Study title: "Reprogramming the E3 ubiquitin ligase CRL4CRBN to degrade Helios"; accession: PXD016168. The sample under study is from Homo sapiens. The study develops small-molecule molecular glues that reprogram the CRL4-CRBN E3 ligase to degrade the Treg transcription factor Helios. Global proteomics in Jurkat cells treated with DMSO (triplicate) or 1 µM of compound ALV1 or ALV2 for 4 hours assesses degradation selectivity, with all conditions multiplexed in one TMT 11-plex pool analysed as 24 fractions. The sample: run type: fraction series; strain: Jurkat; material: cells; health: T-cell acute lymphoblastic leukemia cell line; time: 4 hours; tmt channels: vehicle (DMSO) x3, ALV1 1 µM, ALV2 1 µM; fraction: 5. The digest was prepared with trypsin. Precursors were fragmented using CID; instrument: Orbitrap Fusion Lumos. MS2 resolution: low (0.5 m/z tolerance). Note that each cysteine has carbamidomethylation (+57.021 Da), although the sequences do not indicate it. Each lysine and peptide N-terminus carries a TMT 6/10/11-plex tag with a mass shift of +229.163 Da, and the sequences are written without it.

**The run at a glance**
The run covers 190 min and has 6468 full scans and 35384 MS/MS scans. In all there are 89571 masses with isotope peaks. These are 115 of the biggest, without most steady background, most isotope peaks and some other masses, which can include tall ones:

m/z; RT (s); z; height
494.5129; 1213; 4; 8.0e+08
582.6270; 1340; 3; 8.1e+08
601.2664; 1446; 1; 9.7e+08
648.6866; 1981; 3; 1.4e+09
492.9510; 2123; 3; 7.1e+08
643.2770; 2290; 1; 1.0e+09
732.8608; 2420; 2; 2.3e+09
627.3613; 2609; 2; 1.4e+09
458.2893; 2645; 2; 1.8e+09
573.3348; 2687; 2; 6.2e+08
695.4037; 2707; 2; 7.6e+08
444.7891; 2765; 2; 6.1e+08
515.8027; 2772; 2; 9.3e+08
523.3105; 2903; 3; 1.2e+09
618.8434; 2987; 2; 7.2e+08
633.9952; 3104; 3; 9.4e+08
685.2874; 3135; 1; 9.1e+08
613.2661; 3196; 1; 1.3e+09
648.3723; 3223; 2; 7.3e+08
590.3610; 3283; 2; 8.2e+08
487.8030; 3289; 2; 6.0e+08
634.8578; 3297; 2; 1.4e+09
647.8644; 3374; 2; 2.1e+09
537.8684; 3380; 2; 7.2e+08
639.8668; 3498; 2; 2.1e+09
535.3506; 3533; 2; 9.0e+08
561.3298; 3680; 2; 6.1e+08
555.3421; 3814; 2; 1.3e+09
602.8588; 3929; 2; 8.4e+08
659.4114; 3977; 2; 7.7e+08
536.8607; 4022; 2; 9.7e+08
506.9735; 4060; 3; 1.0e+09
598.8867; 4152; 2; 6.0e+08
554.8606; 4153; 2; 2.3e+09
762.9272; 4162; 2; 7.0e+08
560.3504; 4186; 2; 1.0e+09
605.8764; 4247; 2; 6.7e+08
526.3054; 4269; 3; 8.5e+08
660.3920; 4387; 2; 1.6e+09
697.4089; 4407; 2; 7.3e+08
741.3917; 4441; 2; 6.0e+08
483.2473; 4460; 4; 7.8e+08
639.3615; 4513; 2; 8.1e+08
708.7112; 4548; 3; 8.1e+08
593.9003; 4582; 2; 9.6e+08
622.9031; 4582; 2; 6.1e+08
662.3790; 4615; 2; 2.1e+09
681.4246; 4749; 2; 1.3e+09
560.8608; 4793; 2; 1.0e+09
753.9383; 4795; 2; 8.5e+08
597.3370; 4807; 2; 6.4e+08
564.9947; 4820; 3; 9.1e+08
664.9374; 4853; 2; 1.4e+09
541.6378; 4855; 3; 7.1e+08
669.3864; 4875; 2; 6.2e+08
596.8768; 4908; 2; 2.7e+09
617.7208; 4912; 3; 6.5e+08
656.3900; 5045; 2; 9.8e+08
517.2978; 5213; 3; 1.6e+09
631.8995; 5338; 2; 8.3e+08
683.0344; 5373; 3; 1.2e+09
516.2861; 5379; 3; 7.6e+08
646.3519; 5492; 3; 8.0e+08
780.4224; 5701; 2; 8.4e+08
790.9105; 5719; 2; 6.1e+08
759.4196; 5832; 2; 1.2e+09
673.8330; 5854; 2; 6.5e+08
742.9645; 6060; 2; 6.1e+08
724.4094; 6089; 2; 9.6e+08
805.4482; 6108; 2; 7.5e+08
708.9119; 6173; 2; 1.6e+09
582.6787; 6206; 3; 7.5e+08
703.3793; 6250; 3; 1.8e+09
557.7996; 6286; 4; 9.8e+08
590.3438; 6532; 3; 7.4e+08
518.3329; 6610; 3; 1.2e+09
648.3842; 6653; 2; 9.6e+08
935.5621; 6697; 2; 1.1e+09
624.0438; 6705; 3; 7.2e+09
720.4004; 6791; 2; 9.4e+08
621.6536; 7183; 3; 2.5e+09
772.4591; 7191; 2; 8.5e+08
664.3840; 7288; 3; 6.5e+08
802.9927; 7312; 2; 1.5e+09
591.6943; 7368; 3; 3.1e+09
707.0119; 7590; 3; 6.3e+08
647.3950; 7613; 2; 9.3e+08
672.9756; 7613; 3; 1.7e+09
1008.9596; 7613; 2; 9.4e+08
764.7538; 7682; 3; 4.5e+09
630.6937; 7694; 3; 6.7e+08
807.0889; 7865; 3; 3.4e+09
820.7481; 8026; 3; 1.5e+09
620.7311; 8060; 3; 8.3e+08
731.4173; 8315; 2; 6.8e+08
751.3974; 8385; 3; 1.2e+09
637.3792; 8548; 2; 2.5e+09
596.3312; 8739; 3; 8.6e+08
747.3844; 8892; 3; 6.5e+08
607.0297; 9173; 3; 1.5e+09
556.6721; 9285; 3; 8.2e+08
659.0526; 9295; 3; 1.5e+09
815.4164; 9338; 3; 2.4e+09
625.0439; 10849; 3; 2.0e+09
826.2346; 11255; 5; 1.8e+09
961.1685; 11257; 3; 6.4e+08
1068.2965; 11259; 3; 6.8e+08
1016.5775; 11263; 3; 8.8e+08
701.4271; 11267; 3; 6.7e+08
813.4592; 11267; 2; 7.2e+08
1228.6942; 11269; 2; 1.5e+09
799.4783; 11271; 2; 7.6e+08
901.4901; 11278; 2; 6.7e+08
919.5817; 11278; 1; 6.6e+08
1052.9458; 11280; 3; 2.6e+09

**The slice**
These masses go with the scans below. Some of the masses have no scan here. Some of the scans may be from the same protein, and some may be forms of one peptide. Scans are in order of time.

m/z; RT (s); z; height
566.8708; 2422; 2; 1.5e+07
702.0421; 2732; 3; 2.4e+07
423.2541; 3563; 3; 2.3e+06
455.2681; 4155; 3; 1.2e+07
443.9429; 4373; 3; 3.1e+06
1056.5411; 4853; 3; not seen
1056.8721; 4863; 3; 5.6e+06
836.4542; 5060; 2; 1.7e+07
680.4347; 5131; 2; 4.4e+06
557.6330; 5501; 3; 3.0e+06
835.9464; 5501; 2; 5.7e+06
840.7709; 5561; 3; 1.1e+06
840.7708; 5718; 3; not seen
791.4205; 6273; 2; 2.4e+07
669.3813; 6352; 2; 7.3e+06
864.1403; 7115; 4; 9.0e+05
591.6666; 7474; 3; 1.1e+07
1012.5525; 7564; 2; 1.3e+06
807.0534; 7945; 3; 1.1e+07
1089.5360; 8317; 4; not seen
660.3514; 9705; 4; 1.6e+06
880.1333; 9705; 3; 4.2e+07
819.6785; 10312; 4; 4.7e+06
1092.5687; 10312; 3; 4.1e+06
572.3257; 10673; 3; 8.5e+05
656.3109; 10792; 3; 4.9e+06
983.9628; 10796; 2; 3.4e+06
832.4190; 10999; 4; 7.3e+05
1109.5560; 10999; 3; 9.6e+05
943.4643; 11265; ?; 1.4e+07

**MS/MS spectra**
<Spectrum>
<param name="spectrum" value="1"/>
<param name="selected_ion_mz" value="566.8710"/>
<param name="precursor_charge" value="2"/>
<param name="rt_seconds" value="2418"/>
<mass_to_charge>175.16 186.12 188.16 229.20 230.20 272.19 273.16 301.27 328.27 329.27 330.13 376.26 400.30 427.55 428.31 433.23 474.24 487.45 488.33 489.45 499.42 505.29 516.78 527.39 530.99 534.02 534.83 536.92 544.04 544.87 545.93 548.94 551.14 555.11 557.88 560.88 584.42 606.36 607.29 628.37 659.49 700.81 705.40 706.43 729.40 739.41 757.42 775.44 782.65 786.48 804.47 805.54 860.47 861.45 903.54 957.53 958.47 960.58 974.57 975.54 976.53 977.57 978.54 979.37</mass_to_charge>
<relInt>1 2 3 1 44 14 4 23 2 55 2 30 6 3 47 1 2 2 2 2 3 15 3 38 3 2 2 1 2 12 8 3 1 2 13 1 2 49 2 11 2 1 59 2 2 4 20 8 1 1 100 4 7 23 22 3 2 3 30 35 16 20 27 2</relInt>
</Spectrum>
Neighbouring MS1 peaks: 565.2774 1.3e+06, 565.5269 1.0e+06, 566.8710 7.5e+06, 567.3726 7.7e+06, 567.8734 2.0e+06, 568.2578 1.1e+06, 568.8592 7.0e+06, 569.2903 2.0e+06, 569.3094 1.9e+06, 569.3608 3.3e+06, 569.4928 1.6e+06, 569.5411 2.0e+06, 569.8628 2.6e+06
What each peak is: no assignments
Peptide call: no reliable match

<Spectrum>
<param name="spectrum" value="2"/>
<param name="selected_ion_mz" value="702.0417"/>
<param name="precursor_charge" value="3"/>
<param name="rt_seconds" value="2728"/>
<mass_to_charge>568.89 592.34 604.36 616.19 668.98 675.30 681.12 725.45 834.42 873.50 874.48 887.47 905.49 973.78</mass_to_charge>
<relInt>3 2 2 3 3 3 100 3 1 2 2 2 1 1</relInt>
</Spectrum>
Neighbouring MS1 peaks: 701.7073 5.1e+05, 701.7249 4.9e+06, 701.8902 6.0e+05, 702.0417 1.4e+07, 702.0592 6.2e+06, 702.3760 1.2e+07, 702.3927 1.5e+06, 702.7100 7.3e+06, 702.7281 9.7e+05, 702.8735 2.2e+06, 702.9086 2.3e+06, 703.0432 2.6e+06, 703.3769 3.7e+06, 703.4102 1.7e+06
What each peak is: no assignments
Peptide call: no reliable match

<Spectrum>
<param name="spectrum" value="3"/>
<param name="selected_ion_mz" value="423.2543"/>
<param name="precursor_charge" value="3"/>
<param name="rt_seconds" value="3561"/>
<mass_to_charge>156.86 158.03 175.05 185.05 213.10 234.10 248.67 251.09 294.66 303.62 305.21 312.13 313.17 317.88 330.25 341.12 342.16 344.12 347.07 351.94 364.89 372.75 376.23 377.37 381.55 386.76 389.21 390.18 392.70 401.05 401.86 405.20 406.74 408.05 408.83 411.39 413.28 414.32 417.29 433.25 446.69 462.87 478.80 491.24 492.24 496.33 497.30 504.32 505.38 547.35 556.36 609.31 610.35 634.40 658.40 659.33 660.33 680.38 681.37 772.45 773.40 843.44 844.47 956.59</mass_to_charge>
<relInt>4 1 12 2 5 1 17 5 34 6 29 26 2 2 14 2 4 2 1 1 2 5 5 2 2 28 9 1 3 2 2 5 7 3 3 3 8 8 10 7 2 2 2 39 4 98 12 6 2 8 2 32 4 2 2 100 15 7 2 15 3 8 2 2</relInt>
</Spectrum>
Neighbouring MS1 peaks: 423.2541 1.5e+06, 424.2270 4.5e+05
What each peak is: 175.05 is y1 +R, 312.13 is y2 +H, 213.10 is y3++ +I, 496.33 is y4 +A, 248.67 is y4++, 609.31 is y5 +I, 305.21 is y5++, 680.38 is y6 +A, 389.21 is y7++ +P, 462.87 is y8++ +F, 344.12 is b1 +N, 491.24 is b2 +F, 294.66 is b3++ +P, 659.33 is b4 +A, 330.25 is b4++, 772.45 is b5 +I, 386.76 is b5++, 843.44 is b6 +A, 956.59 is b7 +I, 478.80 is b7++, 547.35 is b8++ +H, 413.28 is b6-H2O++, 417.29 is prec-H2O+++, 492.24 is b2 M+1, 497.30 is y4 M+1, 610.35 is y5 M+1, 660.33 is b4 M+1, 681.37 is y6 M+1, 773.40 is b5 M+1, 844.47 is b6 M+1
Peptide call: NFPAIAIHR
Reliability: 0.99
Runners-up: none in contention
Protein: Spliceosome RNA helicase DDX39B (DDX39B, Q13838) (or a close relative)

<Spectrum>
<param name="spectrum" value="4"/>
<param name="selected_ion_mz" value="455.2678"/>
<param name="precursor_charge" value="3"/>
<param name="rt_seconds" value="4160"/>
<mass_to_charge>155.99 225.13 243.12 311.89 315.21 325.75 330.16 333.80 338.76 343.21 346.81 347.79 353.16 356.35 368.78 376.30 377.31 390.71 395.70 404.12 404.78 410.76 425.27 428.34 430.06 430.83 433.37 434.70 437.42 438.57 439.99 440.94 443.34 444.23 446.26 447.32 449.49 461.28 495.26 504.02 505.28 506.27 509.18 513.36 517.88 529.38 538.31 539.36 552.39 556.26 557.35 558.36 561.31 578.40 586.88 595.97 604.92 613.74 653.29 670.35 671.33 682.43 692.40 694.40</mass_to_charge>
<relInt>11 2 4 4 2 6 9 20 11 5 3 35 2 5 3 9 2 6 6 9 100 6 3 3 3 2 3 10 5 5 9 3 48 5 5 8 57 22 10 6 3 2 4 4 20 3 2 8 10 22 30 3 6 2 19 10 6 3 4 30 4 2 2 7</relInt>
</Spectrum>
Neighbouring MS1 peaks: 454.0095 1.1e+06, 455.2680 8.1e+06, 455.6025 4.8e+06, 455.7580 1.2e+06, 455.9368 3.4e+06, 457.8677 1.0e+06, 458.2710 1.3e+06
What each peak is: 155.99 is y1 +H, 243.12 is y2 +S, 330.16 is y3 +S, 443.34 is y4 +L, 556.26 is y5 +L, 670.35 is y6 +N, 404.12 is y7++ +H, 343.21 is b1 +L, 557.35 is b3 +LT, 694.40 is b4 +H, 347.79 is b4++, 404.78 is b5++ +N, 461.28 is b6++ +L, 517.88 is b7++ +L, 561.31 is b8++ +S, 539.36 is b3-H2O, 552.39 is b8-H2O++, 595.97 is b9-H2O++, 315.21 is a1, 428.34 is a2, 529.38 is a3, 449.49 is prec-H2O+++, 444.23 is y4 M+1, 558.36 is b3 M+1, 671.33 is y6 M+1
Peptide call: LLTHNLLSSH
Reliability: 0.99
Runners-up: none in contention
Protein: Multifunctional methyltransferase subunit TRM112-like protein (TRMT112, Q9UI30)

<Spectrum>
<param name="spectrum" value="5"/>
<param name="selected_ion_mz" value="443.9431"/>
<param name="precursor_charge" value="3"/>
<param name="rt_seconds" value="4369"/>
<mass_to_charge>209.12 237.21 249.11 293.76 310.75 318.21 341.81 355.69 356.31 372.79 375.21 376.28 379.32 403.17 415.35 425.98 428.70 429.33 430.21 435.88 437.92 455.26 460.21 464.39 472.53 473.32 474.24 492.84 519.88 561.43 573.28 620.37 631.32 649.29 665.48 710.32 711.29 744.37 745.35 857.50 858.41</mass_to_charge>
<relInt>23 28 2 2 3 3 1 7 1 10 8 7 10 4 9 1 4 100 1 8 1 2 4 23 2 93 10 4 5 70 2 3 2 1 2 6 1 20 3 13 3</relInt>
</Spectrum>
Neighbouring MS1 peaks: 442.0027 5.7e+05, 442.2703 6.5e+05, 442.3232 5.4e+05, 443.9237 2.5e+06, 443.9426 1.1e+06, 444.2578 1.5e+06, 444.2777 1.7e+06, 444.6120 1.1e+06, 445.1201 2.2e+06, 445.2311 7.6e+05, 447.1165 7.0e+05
What each peak is: 473.32 is y2 +PK, 237.21 is y2++, 631.32 is b4, 744.37 is b5 +L, 372.79 is b5++, 857.50 is b6 +L, 429.33 is b6++, 474.24 is y2 M+1, 745.35 is b5 M+1, 858.41 is b6 M+1
Peptide call: NTADLLPK
Reliability: 0.75
Runners-up: DQLATVPK (confidence 0.20)

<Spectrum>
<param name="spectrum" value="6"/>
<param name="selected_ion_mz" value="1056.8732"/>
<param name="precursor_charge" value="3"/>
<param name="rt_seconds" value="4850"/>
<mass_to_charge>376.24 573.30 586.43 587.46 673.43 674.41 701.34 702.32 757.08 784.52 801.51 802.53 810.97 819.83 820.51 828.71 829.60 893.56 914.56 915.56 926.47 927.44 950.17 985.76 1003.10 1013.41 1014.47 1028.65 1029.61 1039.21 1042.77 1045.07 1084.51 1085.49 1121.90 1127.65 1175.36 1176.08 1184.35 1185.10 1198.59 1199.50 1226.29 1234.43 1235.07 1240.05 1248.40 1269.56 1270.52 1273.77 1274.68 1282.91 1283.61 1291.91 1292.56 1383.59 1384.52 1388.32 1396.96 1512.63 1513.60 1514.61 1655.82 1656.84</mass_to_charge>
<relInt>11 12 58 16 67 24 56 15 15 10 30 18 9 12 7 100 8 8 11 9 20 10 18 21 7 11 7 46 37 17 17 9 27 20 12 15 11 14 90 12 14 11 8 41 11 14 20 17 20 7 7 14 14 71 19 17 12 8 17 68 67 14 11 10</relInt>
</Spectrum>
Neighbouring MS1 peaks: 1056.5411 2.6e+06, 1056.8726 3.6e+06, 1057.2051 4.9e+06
What each peak is: 376.24 is y1 +K, 586.43 is y3 +PL, 673.43 is y4 +S, 801.51 is y5 +Q, 914.56 is y6 +L, 1028.65 is y7 +N, 1127.65 is y8 +V, 1655.82 is y13, 828.71 is y13++, 950.17 is y15++ +NE, 985.76 is y16++ +A, 1042.77 is y17++ +N, 1121.90 is y19++ +SA, 1234.43 is y21++ +PQ, 573.30 is b3 +NND, 701.34 is b4 +Q, 926.47 is b6 +PQ, 1013.41 is b7 +S, 1084.51 is b8 +A, 1198.59 is b9 +N, 1269.56 is b10 +A, 1383.59 is b11 +N, 1512.63 is b12 +E, 757.08 is b12++, 1184.35 is b20++, 1248.40 is b21++ +Q, 1291.91 is b22++ +S, 1396.96 is b24++ +PL, 784.52 is y5-NH3, 587.46 is y3 M+1, 674.41 is y4 M+1, 702.32 is b4 M+1, 802.53 is y5 M+1, 927.44 is b6 M+1, 1014.47 is b7 M+1, 1029.61 is y7 M+1, 1085.49 is b8 M+1, 1199.50 is b9 M+1, 1384.52 is b11 M+1, 1513.60 is b12 M+1, 1656.84 is y13 M+1
Peptide call: NNDQPQSANANEPQDSTVNLQSPLK as its M+1 isotope
Reliability: 0.90
Runners-up: none in contention
Protein: Zinc finger E-box-binding homeobox 1 (ZEB1, P37275)

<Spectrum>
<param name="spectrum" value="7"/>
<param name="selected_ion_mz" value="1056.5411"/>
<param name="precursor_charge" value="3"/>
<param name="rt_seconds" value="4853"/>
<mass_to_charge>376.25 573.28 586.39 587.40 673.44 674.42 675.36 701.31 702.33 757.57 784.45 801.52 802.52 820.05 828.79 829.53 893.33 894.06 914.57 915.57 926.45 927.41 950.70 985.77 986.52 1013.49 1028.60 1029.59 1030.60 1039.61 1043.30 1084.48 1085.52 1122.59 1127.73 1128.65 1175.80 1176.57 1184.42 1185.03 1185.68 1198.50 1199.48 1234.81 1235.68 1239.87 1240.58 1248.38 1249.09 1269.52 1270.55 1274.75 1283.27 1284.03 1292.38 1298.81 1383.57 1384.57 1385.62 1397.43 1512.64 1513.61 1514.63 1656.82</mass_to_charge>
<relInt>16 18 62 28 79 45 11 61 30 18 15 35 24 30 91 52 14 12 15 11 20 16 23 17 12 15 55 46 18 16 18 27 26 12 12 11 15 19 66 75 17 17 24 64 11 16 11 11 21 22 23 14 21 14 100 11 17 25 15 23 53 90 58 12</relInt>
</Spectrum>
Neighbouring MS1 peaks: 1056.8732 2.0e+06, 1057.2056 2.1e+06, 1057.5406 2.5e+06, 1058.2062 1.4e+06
What each peak is: 376.25 is y1 +K, 586.39 is y3 +PL, 673.44 is y4 +S, 801.52 is y5 +Q, 914.57 is y6 +L, 1028.60 is y7 +N, 828.79 is y13++, 893.33 is y14++ +E, 985.77 is y16++ +AN, 1185.68 is y20++, 573.28 is b3 +NND, 701.31 is b4 +Q, 926.45 is b6 +PQ, 1013.49 is b7 +S, 1084.48 is b8 +A, 1198.50 is b9 +N, 1269.52 is b10 +A, 1383.57 is b11 +N, 1512.64 is b12 +E, 1184.42 is b20++, 1248.38 is b21++ +Q, 784.45 is y5-NH3, 1176.57 is y20-H2O++, 1127.73 is y8 or b19++, 587.40 is y3 M+1, 674.42 is y4 M+1, 702.33 is b4 M+1
Peptide call: NNDQPQSANANEPQDSTVNLQSPLK
Reliability: 0.99
Runners-up: none in contention
Protein: Zinc finger E-box-binding homeobox 1 (ZEB1, P37275)

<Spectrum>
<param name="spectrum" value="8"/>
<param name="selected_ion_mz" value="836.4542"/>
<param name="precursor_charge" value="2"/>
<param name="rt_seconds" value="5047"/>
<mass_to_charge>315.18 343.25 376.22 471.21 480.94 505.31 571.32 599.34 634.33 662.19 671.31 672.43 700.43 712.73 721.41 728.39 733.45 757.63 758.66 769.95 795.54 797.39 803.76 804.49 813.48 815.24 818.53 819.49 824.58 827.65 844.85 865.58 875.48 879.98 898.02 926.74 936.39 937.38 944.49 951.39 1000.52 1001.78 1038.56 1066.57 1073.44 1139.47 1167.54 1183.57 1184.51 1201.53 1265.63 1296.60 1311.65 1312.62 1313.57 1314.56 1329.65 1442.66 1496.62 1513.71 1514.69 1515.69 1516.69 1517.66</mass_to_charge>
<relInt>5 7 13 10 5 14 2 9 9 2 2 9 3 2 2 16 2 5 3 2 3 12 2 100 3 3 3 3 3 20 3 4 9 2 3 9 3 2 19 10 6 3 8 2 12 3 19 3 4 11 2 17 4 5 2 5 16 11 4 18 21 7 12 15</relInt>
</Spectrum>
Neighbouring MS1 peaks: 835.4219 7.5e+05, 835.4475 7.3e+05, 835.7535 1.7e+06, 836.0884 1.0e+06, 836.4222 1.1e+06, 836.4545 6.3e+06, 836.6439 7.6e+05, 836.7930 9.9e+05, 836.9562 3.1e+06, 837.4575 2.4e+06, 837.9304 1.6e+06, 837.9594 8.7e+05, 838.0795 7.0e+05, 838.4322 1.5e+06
What each peak is: 376.22 is y1 +K, 505.31 is y2 +E, 634.33 is y3 +E, 797.39 is y4 +Y, 944.49 is y5 +F, 1073.44 is y6 +E, 1201.53 is y7 +Q, 1329.65 is y8 +Q, 343.25 is b1 +L, 471.21 is b2 +Q, 599.34 is b3 +Q, 728.39 is b4 +E, 875.48 is b5 +F, 1038.56 is b6 +Y, 1167.54 is b7 +E, 1296.60 is b8 +E, 1183.57 is y7-H2O, 1184.51 is y7-NH3, 1311.65 is y8-H2O, 1312.62 is y8-NH3, 315.18 is a1, 571.32 is a3, 700.43 is a4, 1139.47 is a7, 827.65 is prec-H2O++, 1313.57 is y8-NH3 M+1
Peptide call: LQQEFYEEK
Reliability: 0.99
Runners-up: none in contention
Protein: B-cell CLL/lymphoma 9 protein (BCL9, O00512)

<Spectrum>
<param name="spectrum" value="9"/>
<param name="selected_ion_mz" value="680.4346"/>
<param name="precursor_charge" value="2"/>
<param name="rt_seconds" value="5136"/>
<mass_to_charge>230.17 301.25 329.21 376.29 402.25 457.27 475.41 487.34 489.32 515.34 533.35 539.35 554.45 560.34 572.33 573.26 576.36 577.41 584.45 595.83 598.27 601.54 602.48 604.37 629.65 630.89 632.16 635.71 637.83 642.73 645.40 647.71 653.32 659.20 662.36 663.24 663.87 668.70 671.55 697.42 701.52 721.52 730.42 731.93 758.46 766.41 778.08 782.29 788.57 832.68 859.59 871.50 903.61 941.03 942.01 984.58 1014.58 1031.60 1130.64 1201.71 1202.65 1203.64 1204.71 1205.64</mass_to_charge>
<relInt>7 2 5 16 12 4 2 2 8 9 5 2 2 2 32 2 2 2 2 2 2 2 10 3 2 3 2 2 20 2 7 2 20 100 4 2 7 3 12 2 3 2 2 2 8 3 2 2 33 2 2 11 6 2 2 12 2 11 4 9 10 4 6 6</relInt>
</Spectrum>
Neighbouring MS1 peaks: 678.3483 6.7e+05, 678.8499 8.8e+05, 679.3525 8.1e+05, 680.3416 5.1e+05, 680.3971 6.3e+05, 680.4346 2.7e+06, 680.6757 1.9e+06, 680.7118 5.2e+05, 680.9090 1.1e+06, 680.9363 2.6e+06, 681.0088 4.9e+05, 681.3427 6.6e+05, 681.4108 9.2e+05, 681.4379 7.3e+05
What each peak is: 376.29 is y1 +K, 489.32 is y2 +I, 602.48 is y3 +L, 701.52 is y4 +V, 788.57 is y5 +S, 903.61 is y6 +D, 1031.60 is y7 +Q, 329.21 is b1 +V, 457.27 is b2 +Q, 572.33 is b3 +D, 659.20 is b4 +S, 758.46 is b5 +V, 871.50 is b6 +L, 984.58 is b7 +I, 584.45 is y3-H2O, 1014.58 is y7-NH3, 301.25 is a1, 671.55 is prec-H2O++, 573.26 is b3 M+1
Peptide call: VQDSVLIK
Reliability: 0.99
Runners-up: none in contention
Protein: Probable helicase senataxin (SETX, Q7Z333)

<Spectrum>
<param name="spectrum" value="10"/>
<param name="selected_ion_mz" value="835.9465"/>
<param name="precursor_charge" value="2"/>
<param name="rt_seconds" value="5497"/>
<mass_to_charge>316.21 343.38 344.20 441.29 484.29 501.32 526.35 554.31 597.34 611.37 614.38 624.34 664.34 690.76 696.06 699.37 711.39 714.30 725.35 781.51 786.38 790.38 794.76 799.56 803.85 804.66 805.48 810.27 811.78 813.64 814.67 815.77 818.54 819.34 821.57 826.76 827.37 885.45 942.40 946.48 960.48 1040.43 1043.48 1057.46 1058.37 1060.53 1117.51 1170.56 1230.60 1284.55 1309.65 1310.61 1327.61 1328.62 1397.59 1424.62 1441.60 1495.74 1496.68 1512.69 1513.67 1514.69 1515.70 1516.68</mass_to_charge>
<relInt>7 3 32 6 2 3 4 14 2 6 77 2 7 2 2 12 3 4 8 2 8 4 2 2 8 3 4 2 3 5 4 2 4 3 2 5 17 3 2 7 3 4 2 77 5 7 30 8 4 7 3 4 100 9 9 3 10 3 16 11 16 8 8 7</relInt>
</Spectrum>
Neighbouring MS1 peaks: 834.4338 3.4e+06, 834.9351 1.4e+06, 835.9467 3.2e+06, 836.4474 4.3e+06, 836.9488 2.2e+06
What each peak is: 501.32 is y4, 614.38 is y5 +I, 786.38 is y7 +GD, 946.48 is y8 +C, 1060.53 is y9 +N, 1117.51 is y10 +G, 1230.60 is y11 +L, 1327.61 is y12 +P, 664.34 is y12++, 344.20 is b1 +N, 441.29 is b2 +P, 554.31 is b3 +L, 611.37 is b4 +G, 725.35 is b5 +N, 885.45 is b6 +C, 942.40 is b7 +G, 1057.46 is b8 +D, 1170.56 is b9 +I, 1284.55 is b10 +N, 1397.59 is b11 +L, 1496.68 is b12 +V, 484.29 is y4-NH3, 597.34 is y5-NH3, 711.39 is y6-H2O, 1043.48 is y9-NH3, 1309.65 is y12-H2O, 1310.61 is y12-NH3, 1040.43 is b8-NH3, 316.21 is a1, 526.35 is a3, 1058.37 is b8 M+1, 1328.62 is y12 M+1
Peptide call: NPLGNCGDINLVR
Reliability: 0.99
Runners-up: none in contention
Protein: Probable helicase senataxin (SETX, Q7Z333)

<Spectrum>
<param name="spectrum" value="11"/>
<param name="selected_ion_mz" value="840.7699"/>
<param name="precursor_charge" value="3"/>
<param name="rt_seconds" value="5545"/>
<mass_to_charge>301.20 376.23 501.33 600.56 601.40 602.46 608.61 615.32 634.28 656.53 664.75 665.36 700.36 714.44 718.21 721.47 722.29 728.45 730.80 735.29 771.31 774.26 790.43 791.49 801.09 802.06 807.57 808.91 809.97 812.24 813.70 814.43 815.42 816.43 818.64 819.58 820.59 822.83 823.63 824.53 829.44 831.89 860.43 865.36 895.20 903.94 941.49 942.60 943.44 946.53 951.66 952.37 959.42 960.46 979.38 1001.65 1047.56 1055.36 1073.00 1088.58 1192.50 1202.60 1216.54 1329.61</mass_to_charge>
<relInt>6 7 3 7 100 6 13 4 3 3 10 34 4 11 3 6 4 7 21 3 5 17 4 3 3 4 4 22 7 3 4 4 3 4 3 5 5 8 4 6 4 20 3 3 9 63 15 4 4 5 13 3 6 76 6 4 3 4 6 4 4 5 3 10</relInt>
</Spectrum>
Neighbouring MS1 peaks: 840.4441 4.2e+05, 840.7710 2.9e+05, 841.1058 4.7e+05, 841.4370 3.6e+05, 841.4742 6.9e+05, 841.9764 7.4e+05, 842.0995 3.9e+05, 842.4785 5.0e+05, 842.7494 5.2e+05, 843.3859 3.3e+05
What each peak is: 376.23 is y1 +K, 601.40 is y3 +PQ, 301.20 is y3++, 714.44 is y4 +I, 790.43 is y12++, 501.33 is b3 +GDV, 615.32 is b4 +N, 728.45 is b5 +L, 941.49 is b7 +NV, 1202.60 is b9 +NM(ox), 730.80 is b12++ +GSN, 774.26 is b13++ +S, 903.94 is b15++ +QM, 960.46 is b16++ +I, 1073.00 is b18++ +PQ, 831.89 is y13-NH3++, 1329.61 is b11-NH3, 664.75 is b11-H2O++, 895.20 is b15-H2O++, 951.66 is b16-H2O++, 700.36 is a5, 814.43 is a6, 602.46 is y3 M+1, 942.60 is b7 M+1
Peptide call: GDVNLNVNM(ox)GSNSQMIPQK
Reliability: 0.98
Runners-up: none in contention
Protein: B-cell CLL/lymphoma 9 protein (BCL9, O00512)

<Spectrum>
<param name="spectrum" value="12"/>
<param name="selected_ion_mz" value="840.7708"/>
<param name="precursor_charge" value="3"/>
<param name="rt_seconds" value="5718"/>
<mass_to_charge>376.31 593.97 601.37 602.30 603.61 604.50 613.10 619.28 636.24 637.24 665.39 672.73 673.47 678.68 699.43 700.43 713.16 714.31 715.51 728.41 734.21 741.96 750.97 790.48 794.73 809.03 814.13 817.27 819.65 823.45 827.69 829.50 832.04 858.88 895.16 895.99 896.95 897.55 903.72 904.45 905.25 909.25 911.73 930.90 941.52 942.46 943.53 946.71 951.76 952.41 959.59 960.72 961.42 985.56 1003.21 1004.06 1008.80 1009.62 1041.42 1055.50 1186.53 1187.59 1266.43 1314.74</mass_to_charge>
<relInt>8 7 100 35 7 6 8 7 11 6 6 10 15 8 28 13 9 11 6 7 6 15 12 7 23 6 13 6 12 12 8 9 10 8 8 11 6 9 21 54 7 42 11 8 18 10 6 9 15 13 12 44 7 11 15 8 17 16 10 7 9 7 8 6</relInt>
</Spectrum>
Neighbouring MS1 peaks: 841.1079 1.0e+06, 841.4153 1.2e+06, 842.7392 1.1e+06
Same precursor as scan 11, but 3 min later. A modification may sit on another residue here, which would move the fragments between the two sites. Shared peaks include that scan's b5, b7, b16++, y1, y3, y4 and y12++.
What each peak is: 376.31 is y1 +K, 601.37 is y3 +PQ, 714.31 is y4 +I, 790.48 is y12++, 728.41 is b5, 941.52 is b7 +NV, 1055.50 is b8 +N, 1186.53 is b9 +M, 593.97 is b9++, 960.72 is b16++, 602.30 is y3 M+1, 715.51 is y4 M+1, 942.46 is b7 M+1, 1187.59 is b9 M+1
Peptide call: GDVNLNVNMGSNSQM(ox)IPQK
Reliability: 0.80
Runners-up: GDVNLNVNM(ox)GSNSQMIPQK (confidence 0.10)
Protein: B-cell CLL/lymphoma 9 protein (BCL9, O00512)

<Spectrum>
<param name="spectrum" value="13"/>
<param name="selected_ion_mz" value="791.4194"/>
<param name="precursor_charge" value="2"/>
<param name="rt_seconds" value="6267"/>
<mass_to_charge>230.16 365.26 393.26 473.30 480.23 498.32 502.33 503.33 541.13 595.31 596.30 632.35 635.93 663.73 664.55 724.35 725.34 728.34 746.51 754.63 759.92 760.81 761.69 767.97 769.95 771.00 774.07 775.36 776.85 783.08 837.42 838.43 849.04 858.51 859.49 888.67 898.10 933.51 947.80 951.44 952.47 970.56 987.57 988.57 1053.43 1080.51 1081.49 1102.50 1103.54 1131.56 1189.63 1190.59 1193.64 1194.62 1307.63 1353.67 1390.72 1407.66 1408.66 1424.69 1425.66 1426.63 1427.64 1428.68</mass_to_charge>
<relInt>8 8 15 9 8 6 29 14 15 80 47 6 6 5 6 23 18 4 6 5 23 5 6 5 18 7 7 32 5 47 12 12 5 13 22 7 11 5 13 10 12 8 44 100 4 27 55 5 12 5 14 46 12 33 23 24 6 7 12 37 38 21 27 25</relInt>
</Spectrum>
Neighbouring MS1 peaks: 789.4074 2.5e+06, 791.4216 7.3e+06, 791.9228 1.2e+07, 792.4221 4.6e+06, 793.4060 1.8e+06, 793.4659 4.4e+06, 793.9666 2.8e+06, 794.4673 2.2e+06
What each peak is: 502.33 is y4, 858.51 is y7 +LNE, 987.57 is y8 +E, 1102.50 is y9 +D, 1189.63 is y10 +S, 393.26 is b1 +Y, 480.23 is b2 +S, 595.31 is b3 +D, 724.35 is b4 +E, 837.42 is b5 +L, 951.44 is b6 +N, 1080.51 is b7 +E, 1193.64 is b8 +I, 1407.66 is b10 +IT, 728.34 is y6-NH3, 970.56 is y8-NH3, 933.51 is b6-H2O, 1390.72 is b10-NH3, 365.26 is a1
Peptide call: YSDELNEIITR
Reliability: 0.99
Runners-up: none in contention
Protein: Serine/threonine-protein kinase Nek2 (NEK2, P51955)

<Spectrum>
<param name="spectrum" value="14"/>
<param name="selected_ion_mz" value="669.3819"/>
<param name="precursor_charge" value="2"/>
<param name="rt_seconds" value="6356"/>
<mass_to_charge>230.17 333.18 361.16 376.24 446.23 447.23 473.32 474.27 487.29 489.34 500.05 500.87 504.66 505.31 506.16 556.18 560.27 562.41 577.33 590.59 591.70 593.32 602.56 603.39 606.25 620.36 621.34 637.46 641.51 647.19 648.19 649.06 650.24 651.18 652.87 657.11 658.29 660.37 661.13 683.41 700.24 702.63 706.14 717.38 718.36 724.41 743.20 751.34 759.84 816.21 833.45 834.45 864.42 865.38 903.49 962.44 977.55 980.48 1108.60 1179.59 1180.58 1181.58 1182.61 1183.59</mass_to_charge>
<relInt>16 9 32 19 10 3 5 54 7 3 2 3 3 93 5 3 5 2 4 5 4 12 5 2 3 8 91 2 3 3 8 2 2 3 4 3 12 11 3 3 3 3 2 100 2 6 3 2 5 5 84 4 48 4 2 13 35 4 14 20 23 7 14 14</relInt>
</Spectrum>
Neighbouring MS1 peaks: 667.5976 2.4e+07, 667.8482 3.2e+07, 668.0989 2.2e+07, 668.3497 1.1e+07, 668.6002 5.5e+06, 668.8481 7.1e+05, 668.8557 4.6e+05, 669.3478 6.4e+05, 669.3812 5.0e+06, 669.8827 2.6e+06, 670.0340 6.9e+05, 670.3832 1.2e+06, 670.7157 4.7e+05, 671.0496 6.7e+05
What each peak is: 376.24 is y1 +K, 505.31 is y2 +E, 620.36 is y3 +D, 717.38 is y4 +P, 864.42 is y5 +F, 977.55 is y6 +L, 489.34 is y6++, 361.16 is b1 +M, 474.27 is b2 +L, 621.34 is b3 +F, 718.36 is b4 +P, 833.45 is b5 +D, 962.44 is b6 +E, 487.29 is y2-H2O, 333.18 is a1, 446.23 is a2, 593.32 is a3, 660.37 is prec-H2O++, 506.16 is y2 M+1, 834.45 is b5 M+1, 865.38 is y5 M+1
Peptide call: MLFPDEK
Reliability: 0.99
Runners-up: none in contention
Protein: B-cell CLL/lymphoma 9 protein (BCL9, O00512)

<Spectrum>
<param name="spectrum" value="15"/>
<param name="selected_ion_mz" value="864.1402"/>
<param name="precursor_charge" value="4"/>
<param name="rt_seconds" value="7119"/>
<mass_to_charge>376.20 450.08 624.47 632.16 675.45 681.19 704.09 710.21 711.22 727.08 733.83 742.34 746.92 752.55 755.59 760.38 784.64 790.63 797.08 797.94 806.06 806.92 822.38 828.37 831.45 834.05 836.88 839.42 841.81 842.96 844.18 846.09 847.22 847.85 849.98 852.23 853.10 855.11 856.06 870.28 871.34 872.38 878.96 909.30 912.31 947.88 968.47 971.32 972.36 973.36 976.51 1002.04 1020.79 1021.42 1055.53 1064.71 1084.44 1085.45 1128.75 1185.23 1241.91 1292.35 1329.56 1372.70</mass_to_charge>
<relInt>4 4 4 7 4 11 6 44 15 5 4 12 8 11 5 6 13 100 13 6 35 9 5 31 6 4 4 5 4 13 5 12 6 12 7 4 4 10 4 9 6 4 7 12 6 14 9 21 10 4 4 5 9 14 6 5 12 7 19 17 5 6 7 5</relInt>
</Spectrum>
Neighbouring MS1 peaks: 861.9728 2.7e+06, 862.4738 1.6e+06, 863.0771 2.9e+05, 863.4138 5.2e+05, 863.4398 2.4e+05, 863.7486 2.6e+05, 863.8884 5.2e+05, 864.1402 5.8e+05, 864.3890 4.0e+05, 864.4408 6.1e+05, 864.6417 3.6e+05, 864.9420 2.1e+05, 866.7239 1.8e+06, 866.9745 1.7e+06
What each peak is: 450.08 is y3 +CDR, 710.21 is y5 +PY, 870.28 is y6 +C, 971.32 is y7 +T, 1084.44 is y8 +L, 742.34 is b5, 806.06 is b14++, 947.88 is b17++ +PDA, 1021.42 is b18++ +F, 1128.75 is b20++ +SQ, 1185.23 is b21++ +L, 852.23 is y6-H2O, 797.08 is b14-H2O++, 711.22 is y5 M+1, 871.34 is y6 M+1, 1085.45 is y8 M+1
Peptide call: QGTPEASGHDENGTPDAFSQLLTCPYCDR as its M+1 isotope
Reliability: 0.65
Runners-up: QGTPEASGHDEN(deam)GTPDAFSQLLTCPYCDR (confidence 0.30)
Protein: Zinc finger E-box-binding homeobox 1 (ZEB1, P37275)

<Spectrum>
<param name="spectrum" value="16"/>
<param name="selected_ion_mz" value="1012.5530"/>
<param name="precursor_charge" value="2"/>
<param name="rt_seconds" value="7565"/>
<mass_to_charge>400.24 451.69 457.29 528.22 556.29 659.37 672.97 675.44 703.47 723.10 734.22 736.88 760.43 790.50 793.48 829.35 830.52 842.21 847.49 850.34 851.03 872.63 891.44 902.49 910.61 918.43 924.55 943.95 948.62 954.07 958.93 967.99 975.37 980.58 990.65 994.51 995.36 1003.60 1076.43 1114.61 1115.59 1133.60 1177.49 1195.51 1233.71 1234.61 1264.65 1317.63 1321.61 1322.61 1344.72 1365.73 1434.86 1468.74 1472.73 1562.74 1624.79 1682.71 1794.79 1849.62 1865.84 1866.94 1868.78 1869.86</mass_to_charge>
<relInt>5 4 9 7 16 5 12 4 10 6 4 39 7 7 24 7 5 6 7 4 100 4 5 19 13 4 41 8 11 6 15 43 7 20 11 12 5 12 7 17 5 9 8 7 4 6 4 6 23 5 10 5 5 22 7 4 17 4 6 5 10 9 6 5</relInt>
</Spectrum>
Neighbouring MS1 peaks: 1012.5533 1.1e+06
What each peak is: 760.43 is y7, 847.49 is y8 +S, 918.43 is y9 +A, 975.37 is y10 +G, 1076.43 is y11 +T, 1133.60 is y12 +G, 1234.61 is y13 +T, 1468.74 is y15 +FS, 1624.79 is y17 +GV, 400.24 is b2 +GI, 457.29 is b3 +G, 556.29 is b4 +V, 790.50 is b6 +FS, 891.44 is b7 +T, 948.62 is b8 +G, 1177.49 is b11 +TGA, 1264.65 is b12 +S, 1434.86 is b14 +GI, 1562.74 is b15 +Q, 829.35 is y8-H2O, 675.44 is a5, 703.47 is b5 or y6, 1321.61 is y14 or b13, 1003.60 is prec-H2O++
Peptide call: GIGVFSTGTGASGIQSLSR
Reliability: 0.99
Runners-up: none in contention
Protein: INO80 complex subunit D (INO80D, Q53TQ3)

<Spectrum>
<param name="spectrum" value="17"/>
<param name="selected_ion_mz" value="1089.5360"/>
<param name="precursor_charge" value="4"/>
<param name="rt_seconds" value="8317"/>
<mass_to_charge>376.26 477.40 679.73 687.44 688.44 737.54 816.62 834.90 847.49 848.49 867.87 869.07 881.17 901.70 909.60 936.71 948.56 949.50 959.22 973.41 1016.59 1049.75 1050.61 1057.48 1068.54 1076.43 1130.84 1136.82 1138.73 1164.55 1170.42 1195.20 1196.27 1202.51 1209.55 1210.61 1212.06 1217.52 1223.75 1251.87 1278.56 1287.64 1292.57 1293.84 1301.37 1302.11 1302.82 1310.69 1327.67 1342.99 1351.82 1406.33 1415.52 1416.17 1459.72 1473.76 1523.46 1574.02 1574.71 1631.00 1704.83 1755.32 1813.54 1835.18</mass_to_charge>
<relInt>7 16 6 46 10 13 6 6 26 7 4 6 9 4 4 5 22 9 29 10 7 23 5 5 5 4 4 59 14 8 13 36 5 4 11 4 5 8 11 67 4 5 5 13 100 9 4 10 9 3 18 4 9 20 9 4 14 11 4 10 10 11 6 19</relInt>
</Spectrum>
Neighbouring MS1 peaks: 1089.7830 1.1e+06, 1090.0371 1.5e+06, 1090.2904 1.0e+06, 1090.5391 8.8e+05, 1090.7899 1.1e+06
What each peak is: 376.26 is y1 +K, 477.40 is y2 +T, 687.44 is y4 +PI, 847.49 is y5 +C, 948.56 is y6 +T, 1209.55 is y8 +NF, 1310.69 is y9 +T, 1287.64 is b9, 1473.76 is b11 +AD, 737.54 is b11++, 881.17 is b14++ +GTE, 909.60 is b15++ +G, 959.22 is b16++ +V, 1016.59 is b17++ +D, 1138.73 is b19++ +ED, 1195.20 is b20++ +I, 1251.87 is b21++ +I, 1301.37 is b22++ +V, 1351.82 is b23++ +T, 1415.52 is b24++ +Q, 1523.46 is b26++ +SQ, 1574.02 is b27++ +T, 1631.00 is b28++ +N, 1835.18 is b31++ +FTC, 848.49 is y5 M+1, 949.50 is y6 M+1, 1210.61 is y8 M+1
Peptide call: QCGLQADREADGTEGVDEDIIVTQSQTNFTCPITK
Reliability: 0.99
Runners-up: none in contention
Protein: E3 SUMO-protein ligase NSE2 (NSMCE2, Q96MF7)

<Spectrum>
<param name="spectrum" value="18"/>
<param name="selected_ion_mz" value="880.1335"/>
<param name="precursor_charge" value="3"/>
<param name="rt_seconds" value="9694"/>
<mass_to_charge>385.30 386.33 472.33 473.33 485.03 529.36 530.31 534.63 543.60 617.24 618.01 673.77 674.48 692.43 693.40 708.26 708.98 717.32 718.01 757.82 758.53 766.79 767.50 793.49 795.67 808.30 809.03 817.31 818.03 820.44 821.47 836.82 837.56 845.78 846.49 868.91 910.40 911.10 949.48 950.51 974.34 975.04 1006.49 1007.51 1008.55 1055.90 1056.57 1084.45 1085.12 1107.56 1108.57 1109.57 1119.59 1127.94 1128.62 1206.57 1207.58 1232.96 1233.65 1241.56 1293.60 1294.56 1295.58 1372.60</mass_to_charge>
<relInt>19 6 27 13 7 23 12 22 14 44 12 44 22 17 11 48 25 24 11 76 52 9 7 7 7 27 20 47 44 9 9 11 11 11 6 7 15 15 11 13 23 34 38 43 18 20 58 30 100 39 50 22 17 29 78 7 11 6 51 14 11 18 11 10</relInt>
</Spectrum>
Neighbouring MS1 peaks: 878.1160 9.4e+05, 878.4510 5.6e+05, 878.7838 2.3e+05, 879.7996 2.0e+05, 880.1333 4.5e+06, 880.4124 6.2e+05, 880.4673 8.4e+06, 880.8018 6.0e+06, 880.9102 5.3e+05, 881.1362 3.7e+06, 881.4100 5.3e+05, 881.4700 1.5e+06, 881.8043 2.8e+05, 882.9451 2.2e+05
What each peak is: 385.30 is y3 +PIR, 472.33 is y4 +S, 529.36 is y5 +G, 692.43 is y6 +Y, 820.44 is y7 +Q, 949.48 is y8 +E, 1006.49 is y9 +G, 1107.56 is y10 +T, 1206.57 is y11 +V, 1293.60 is y12 +S, 543.60 is b8++, 617.24 is b9++ +F, 673.77 is b10++ +L, 766.79 is b12++ +SV, 817.31 is b13++ +T, 845.78 is b14++ +G, 910.40 is b15++ +E, 974.34 is b16++ +Q, 1055.90 is b17++ +Y, 1084.45 is b18++ +G, 1127.94 is b19++ +S, 1232.96 is b21++ +PI, 386.33 is y3 M+1
Peptide call: FQHVGTSVFLSVTGEQYGSPIR
Reliability: 0.99
Runners-up: none in contention
Protein: Stromal cell-derived factor 2-like protein 1 (SDF2L1, Q9HCN8)

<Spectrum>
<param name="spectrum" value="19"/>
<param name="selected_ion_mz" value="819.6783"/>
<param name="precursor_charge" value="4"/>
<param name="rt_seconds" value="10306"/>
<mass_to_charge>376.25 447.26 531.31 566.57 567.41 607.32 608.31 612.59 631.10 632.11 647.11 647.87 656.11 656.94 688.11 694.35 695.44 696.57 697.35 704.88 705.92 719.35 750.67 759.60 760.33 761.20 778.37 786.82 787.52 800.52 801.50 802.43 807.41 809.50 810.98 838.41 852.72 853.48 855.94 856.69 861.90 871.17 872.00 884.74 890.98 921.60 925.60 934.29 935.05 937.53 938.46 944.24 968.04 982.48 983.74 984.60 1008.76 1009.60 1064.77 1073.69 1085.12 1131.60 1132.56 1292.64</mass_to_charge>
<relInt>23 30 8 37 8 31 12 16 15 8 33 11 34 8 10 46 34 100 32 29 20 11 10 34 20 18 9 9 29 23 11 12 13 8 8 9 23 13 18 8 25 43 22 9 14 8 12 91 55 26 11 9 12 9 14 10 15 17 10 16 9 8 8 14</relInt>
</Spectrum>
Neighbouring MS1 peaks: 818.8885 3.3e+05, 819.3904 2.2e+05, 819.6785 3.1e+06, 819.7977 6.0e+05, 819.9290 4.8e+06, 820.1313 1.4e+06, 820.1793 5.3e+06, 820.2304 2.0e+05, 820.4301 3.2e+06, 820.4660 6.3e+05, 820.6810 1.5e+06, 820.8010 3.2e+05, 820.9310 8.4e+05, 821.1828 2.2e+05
What each peak is: 376.25 is y1 +K, 447.26 is y2 +A, 607.32 is y3 +C, 694.35 is y4 +S, 807.41 is y5 +L, 921.60 is y6 +N, 1131.60 is y8 +PL, 566.57 is y8++, 631.10 is y9++ +E, 759.60 is y11++ +QE, 852.72 is y13++ +SV, 934.29 is y14++ +Y, 983.74 is y15++ +V, 531.31 is b3 +STI, 719.35 is b5 +TS, 656.11 is b10++, 786.82 is b12++ +VY, 944.24 is b15++ +SVQ, 1008.76 is b16++ +E, 1292.64 is b10-H2O, 871.17 is b14-H2O++, 608.31 is y3 M+1
Peptide call: STITSVYQNSVYSVQEEPLNLSCAK
Reliability: 0.99
Runners-up: none in contention
Protein: Zinc finger E-box-binding homeobox 1 (ZEB1, P37275)

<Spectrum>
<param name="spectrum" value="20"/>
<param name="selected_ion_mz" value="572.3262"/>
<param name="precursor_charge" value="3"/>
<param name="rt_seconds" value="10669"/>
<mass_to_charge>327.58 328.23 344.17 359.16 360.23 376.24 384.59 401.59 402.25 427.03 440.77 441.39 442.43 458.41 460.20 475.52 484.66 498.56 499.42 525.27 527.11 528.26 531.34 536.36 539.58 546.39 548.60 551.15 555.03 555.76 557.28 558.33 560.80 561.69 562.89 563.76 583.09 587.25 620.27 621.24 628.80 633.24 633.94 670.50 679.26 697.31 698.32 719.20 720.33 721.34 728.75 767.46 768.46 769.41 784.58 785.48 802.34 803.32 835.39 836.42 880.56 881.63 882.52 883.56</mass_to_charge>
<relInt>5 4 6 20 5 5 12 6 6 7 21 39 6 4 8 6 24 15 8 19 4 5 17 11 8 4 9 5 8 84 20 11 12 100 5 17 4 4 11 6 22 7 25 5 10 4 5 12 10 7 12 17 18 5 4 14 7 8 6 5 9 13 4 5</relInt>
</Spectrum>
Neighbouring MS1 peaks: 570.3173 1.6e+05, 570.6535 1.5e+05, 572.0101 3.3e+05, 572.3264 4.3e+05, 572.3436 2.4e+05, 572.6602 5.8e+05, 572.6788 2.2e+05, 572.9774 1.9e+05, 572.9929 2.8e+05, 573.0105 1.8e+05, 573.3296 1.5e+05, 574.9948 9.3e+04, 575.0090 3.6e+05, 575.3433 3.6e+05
What each peak is: 376.24 is y1 +K, 719.20 is y4 +EDV, 441.39 is y5++ +Y, 548.60 is y7++ +TI, 679.26 is y9++ +FL, 359.16 is b1 +E, 498.56 is y6++ or b6++
Peptide call: EFLTIYEDVK
Reliability: 0.30
Runners-up: none in contention
Protein: Natural killer cell receptor 2B4 (CD244, Q9BZW8), if the peptide is right

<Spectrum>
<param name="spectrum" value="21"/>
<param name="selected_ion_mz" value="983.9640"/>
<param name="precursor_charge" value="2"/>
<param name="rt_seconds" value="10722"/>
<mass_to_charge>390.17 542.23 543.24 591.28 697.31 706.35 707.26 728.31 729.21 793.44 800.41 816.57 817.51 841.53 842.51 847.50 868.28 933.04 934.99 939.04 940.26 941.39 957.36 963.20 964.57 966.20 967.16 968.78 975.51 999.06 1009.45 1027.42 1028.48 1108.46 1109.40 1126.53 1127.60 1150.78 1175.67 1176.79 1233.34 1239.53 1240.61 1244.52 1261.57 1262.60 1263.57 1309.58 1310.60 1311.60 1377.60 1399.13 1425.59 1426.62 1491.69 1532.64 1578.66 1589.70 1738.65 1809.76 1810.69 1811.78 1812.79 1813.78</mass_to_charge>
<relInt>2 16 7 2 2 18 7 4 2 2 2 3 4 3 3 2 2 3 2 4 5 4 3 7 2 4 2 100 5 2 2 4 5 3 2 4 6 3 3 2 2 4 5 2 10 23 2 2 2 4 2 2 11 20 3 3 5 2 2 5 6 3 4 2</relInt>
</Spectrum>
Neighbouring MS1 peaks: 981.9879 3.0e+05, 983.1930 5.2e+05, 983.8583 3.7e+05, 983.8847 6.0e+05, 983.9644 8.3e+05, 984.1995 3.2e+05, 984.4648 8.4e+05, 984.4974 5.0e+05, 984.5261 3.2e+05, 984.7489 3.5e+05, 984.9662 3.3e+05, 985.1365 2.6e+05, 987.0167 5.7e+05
What each peak is: 542.23 is y4, 728.31 is y6 +AD, 1261.57 is y11, 390.17 is b1 +C, 591.28 is b3 +SN, 706.35 is b4 +D, 793.44 is b5 +S, 940.26 is b6 +F, 1126.53 is b8 +SV, 1239.53 is b9 +I, 1310.60 is b10 +A, 1425.59 is b11 +D, 1244.52 is y11-NH3, 1108.46 is b8-H2O, 543.24 is y4 M+1, 707.26 is b4 M+1, 729.21 is y6 M+1, 941.39 is b6 M+1
Peptide call: CSNDSFSVIADYFGR
Reliability: 0.99
Runners-up: none in contention
Protein: Vacuolar protein sorting-associated protein 11 homolog (VPS11, Q9H270)

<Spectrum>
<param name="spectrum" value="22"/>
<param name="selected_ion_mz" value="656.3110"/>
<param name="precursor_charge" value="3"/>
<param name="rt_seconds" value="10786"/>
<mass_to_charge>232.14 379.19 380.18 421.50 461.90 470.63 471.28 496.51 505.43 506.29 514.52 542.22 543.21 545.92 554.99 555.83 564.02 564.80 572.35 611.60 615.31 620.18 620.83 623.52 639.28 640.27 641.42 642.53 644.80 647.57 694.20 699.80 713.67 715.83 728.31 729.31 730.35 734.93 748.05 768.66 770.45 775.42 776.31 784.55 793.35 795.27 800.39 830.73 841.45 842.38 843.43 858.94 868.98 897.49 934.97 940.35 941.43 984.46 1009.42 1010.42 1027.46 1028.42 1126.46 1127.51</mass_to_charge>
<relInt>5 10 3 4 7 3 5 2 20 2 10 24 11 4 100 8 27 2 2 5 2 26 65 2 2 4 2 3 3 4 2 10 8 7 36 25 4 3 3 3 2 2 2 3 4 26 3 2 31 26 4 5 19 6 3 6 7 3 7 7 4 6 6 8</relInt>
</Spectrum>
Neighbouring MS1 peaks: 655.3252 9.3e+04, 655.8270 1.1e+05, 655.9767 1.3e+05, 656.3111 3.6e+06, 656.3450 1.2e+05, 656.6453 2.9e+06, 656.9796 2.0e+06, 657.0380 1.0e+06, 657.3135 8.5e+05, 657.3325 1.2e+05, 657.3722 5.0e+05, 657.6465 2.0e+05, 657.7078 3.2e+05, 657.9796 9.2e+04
The same neutral mass as scan 21, in a different charge state. Recurring here: scan 21's b5, b6, b8, y4 and y6.
What each peak is: 232.14 is y2 +GR, 379.19 is y3 +F, 542.22 is y4 +Y, 728.31 is y6 +AD, 841.45 is y7 +I, 793.35 is b5, 940.35 is b6 +F, 1126.46 is b8 +SV, 564.02 is b8++, 620.18 is b9++ +I, 795.27 is b12++ +ADY, 639.28 is y5-H2O, 640.27 is y5-NH3, 776.31 is b5-NH3, 554.99 is b8-H2O++, 505.43 is b7-H2O++ or y9-H2O++, 514.52 is y9++ or b7++, 380.18 is y3 M+1, 543.21 is y4 M+1
Peptide call: CSNDSFSVIADYFGR
Reliability: 0.99
Runners-up: none in contention
Protein: Vacuolar protein sorting-associated protein 11 homolog (VPS11, Q9H270)

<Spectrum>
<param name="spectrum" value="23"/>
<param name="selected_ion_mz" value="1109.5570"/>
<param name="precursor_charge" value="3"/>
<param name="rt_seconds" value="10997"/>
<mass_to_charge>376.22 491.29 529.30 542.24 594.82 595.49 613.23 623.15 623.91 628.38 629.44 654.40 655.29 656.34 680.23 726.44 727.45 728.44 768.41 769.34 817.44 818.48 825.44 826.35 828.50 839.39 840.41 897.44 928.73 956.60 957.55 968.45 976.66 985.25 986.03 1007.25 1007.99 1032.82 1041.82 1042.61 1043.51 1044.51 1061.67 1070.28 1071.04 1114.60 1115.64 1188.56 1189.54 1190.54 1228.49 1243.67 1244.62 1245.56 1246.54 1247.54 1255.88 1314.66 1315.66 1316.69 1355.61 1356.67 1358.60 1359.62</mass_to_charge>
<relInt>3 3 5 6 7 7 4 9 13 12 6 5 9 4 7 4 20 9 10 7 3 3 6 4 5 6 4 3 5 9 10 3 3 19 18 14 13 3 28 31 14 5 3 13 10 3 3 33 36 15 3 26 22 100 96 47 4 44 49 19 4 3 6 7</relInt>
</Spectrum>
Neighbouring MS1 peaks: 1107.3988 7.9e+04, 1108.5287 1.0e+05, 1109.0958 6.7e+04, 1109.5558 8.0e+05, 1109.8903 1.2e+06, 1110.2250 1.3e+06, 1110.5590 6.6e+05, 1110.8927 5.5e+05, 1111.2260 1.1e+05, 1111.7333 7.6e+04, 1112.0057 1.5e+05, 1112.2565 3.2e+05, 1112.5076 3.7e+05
What each peak is: 376.22 is y1 +K, 491.29 is y2 +D, 654.40 is y3 +Y, 817.44 is y4 +Y, 1188.56 is y7 +PNC, 594.82 is y7++, 1245.56 is y8 +G, 1358.60 is y9 +L, 1007.25 is y15++, 1042.61 is y16++ +A, 529.30 is b3 +DLA, 628.38 is b4 +V, 727.45 is b5 +V, 828.50 is b6 +T, 956.60 is b7 +Q, 1114.60 is b9 +SA, 1243.67 is b10 +E, 1314.66 is b11 +A, 985.25 is b17++, 1041.82 is b18++ +L, 1070.28 is b19++ +G, 629.44 is b4 M+1, 728.44 is b5 M+1, 1244.62 is b10 M+1, 1246.54 is y8 M+1
Peptide call: DLAVVTQSAEAPAEEDLLGPNCYYDK
Reliability: 0.99
Runners-up: none in contention
Protein: Protein LSM14 homolog B (LSM14B, Q9BX40)

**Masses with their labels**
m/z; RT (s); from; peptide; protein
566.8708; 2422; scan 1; unassigned; -
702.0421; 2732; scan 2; unassigned; -
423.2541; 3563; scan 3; NFPAIAIHR; DDX39B (or a close relative)
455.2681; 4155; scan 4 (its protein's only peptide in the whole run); LLTHNLLSSH; TRMT112 (rests on one peptide)
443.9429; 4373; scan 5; NTADLLPK (uncertain); -
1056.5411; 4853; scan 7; NNDQPQSANANEPQDSTVNLQSPLK; ZEB1
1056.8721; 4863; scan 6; NNDQPQSANANEPQDSTVNLQSPLK as its M+1 isotope; ZEB1
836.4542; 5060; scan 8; LQQEFYEEK; BCL9
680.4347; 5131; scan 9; VQDSVLIK; SETX
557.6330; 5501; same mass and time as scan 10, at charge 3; NPLGNCGDINLVR; SETX
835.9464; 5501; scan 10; NPLGNCGDINLVR; SETX
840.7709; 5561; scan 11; GDVNLNVNM(ox)GSNSQMIPQK; BCL9
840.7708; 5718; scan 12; GDVNLNVNMGSNSQM(ox)IPQK (site uncertain); BCL9
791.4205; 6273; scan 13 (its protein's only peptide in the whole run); YSDELNEIITR; NEK2 (rests on one peptide)
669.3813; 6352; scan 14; MLFPDEK; BCL9
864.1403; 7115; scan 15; QGTPEASGHDENGTPDAFSQLLTCPYCDR as its M+1 isotope (uncertain); ZEB1
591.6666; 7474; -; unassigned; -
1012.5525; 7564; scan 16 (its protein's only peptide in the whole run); GIGVFSTGTGASGIQSLSR; INO80D (rests on one peptide)
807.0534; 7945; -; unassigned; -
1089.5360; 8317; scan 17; QCGLQADREADGTEGVDEDIIVTQSQTNFTCPITK; NSMCE2
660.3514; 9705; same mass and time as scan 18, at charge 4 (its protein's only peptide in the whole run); FQHVGTSVFLSVTGEQYGSPIR; SDF2L1 (rests on one peptide)
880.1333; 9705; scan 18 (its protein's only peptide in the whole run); FQHVGTSVFLSVTGEQYGSPIR; SDF2L1 (rests on one peptide)
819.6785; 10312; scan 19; STITSVYQNSVYSVQEEPLNLSCAK; ZEB1
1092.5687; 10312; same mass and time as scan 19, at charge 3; STITSVYQNSVYSVQEEPLNLSCAK; ZEB1
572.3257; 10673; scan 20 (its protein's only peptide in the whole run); EFLTIYEDVK (only a guess); CD244, if the peptide is right (rests on one peptide)
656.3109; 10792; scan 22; CSNDSFSVIADYFGR; VPS11
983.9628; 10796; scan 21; CSNDSFSVIADYFGR; VPS11
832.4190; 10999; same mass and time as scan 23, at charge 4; DLAVVTQSAEAPAEEDLLGPNCYYDK; LSM14B
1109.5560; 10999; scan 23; DLAVVTQSAEAPAEEDLLGPNCYYDK; LSM14B
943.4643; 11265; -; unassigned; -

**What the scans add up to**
- Scans 6, 7, 15 and 19: 3 peptides of Zinc finger E-box-binding homeobox 1 (ZEB1, P37275). These scans cover residues 149-177, 658-682 and 750-774 of its 1124 residues.
- Scans 8, 11, 12 and 14: 3 peptides of B-cell CLL/lymphoma 9 protein (BCL9, O00512). These scans cover residues 372-378, 475-483 and 718-736 of its 1426 residues.
- Scans 9 and 10: 2 peptides of Probable helicase senataxin (SETX, Q7Z333). These scans cover residues 652-659 and 2033-2045 of its 2677 residues.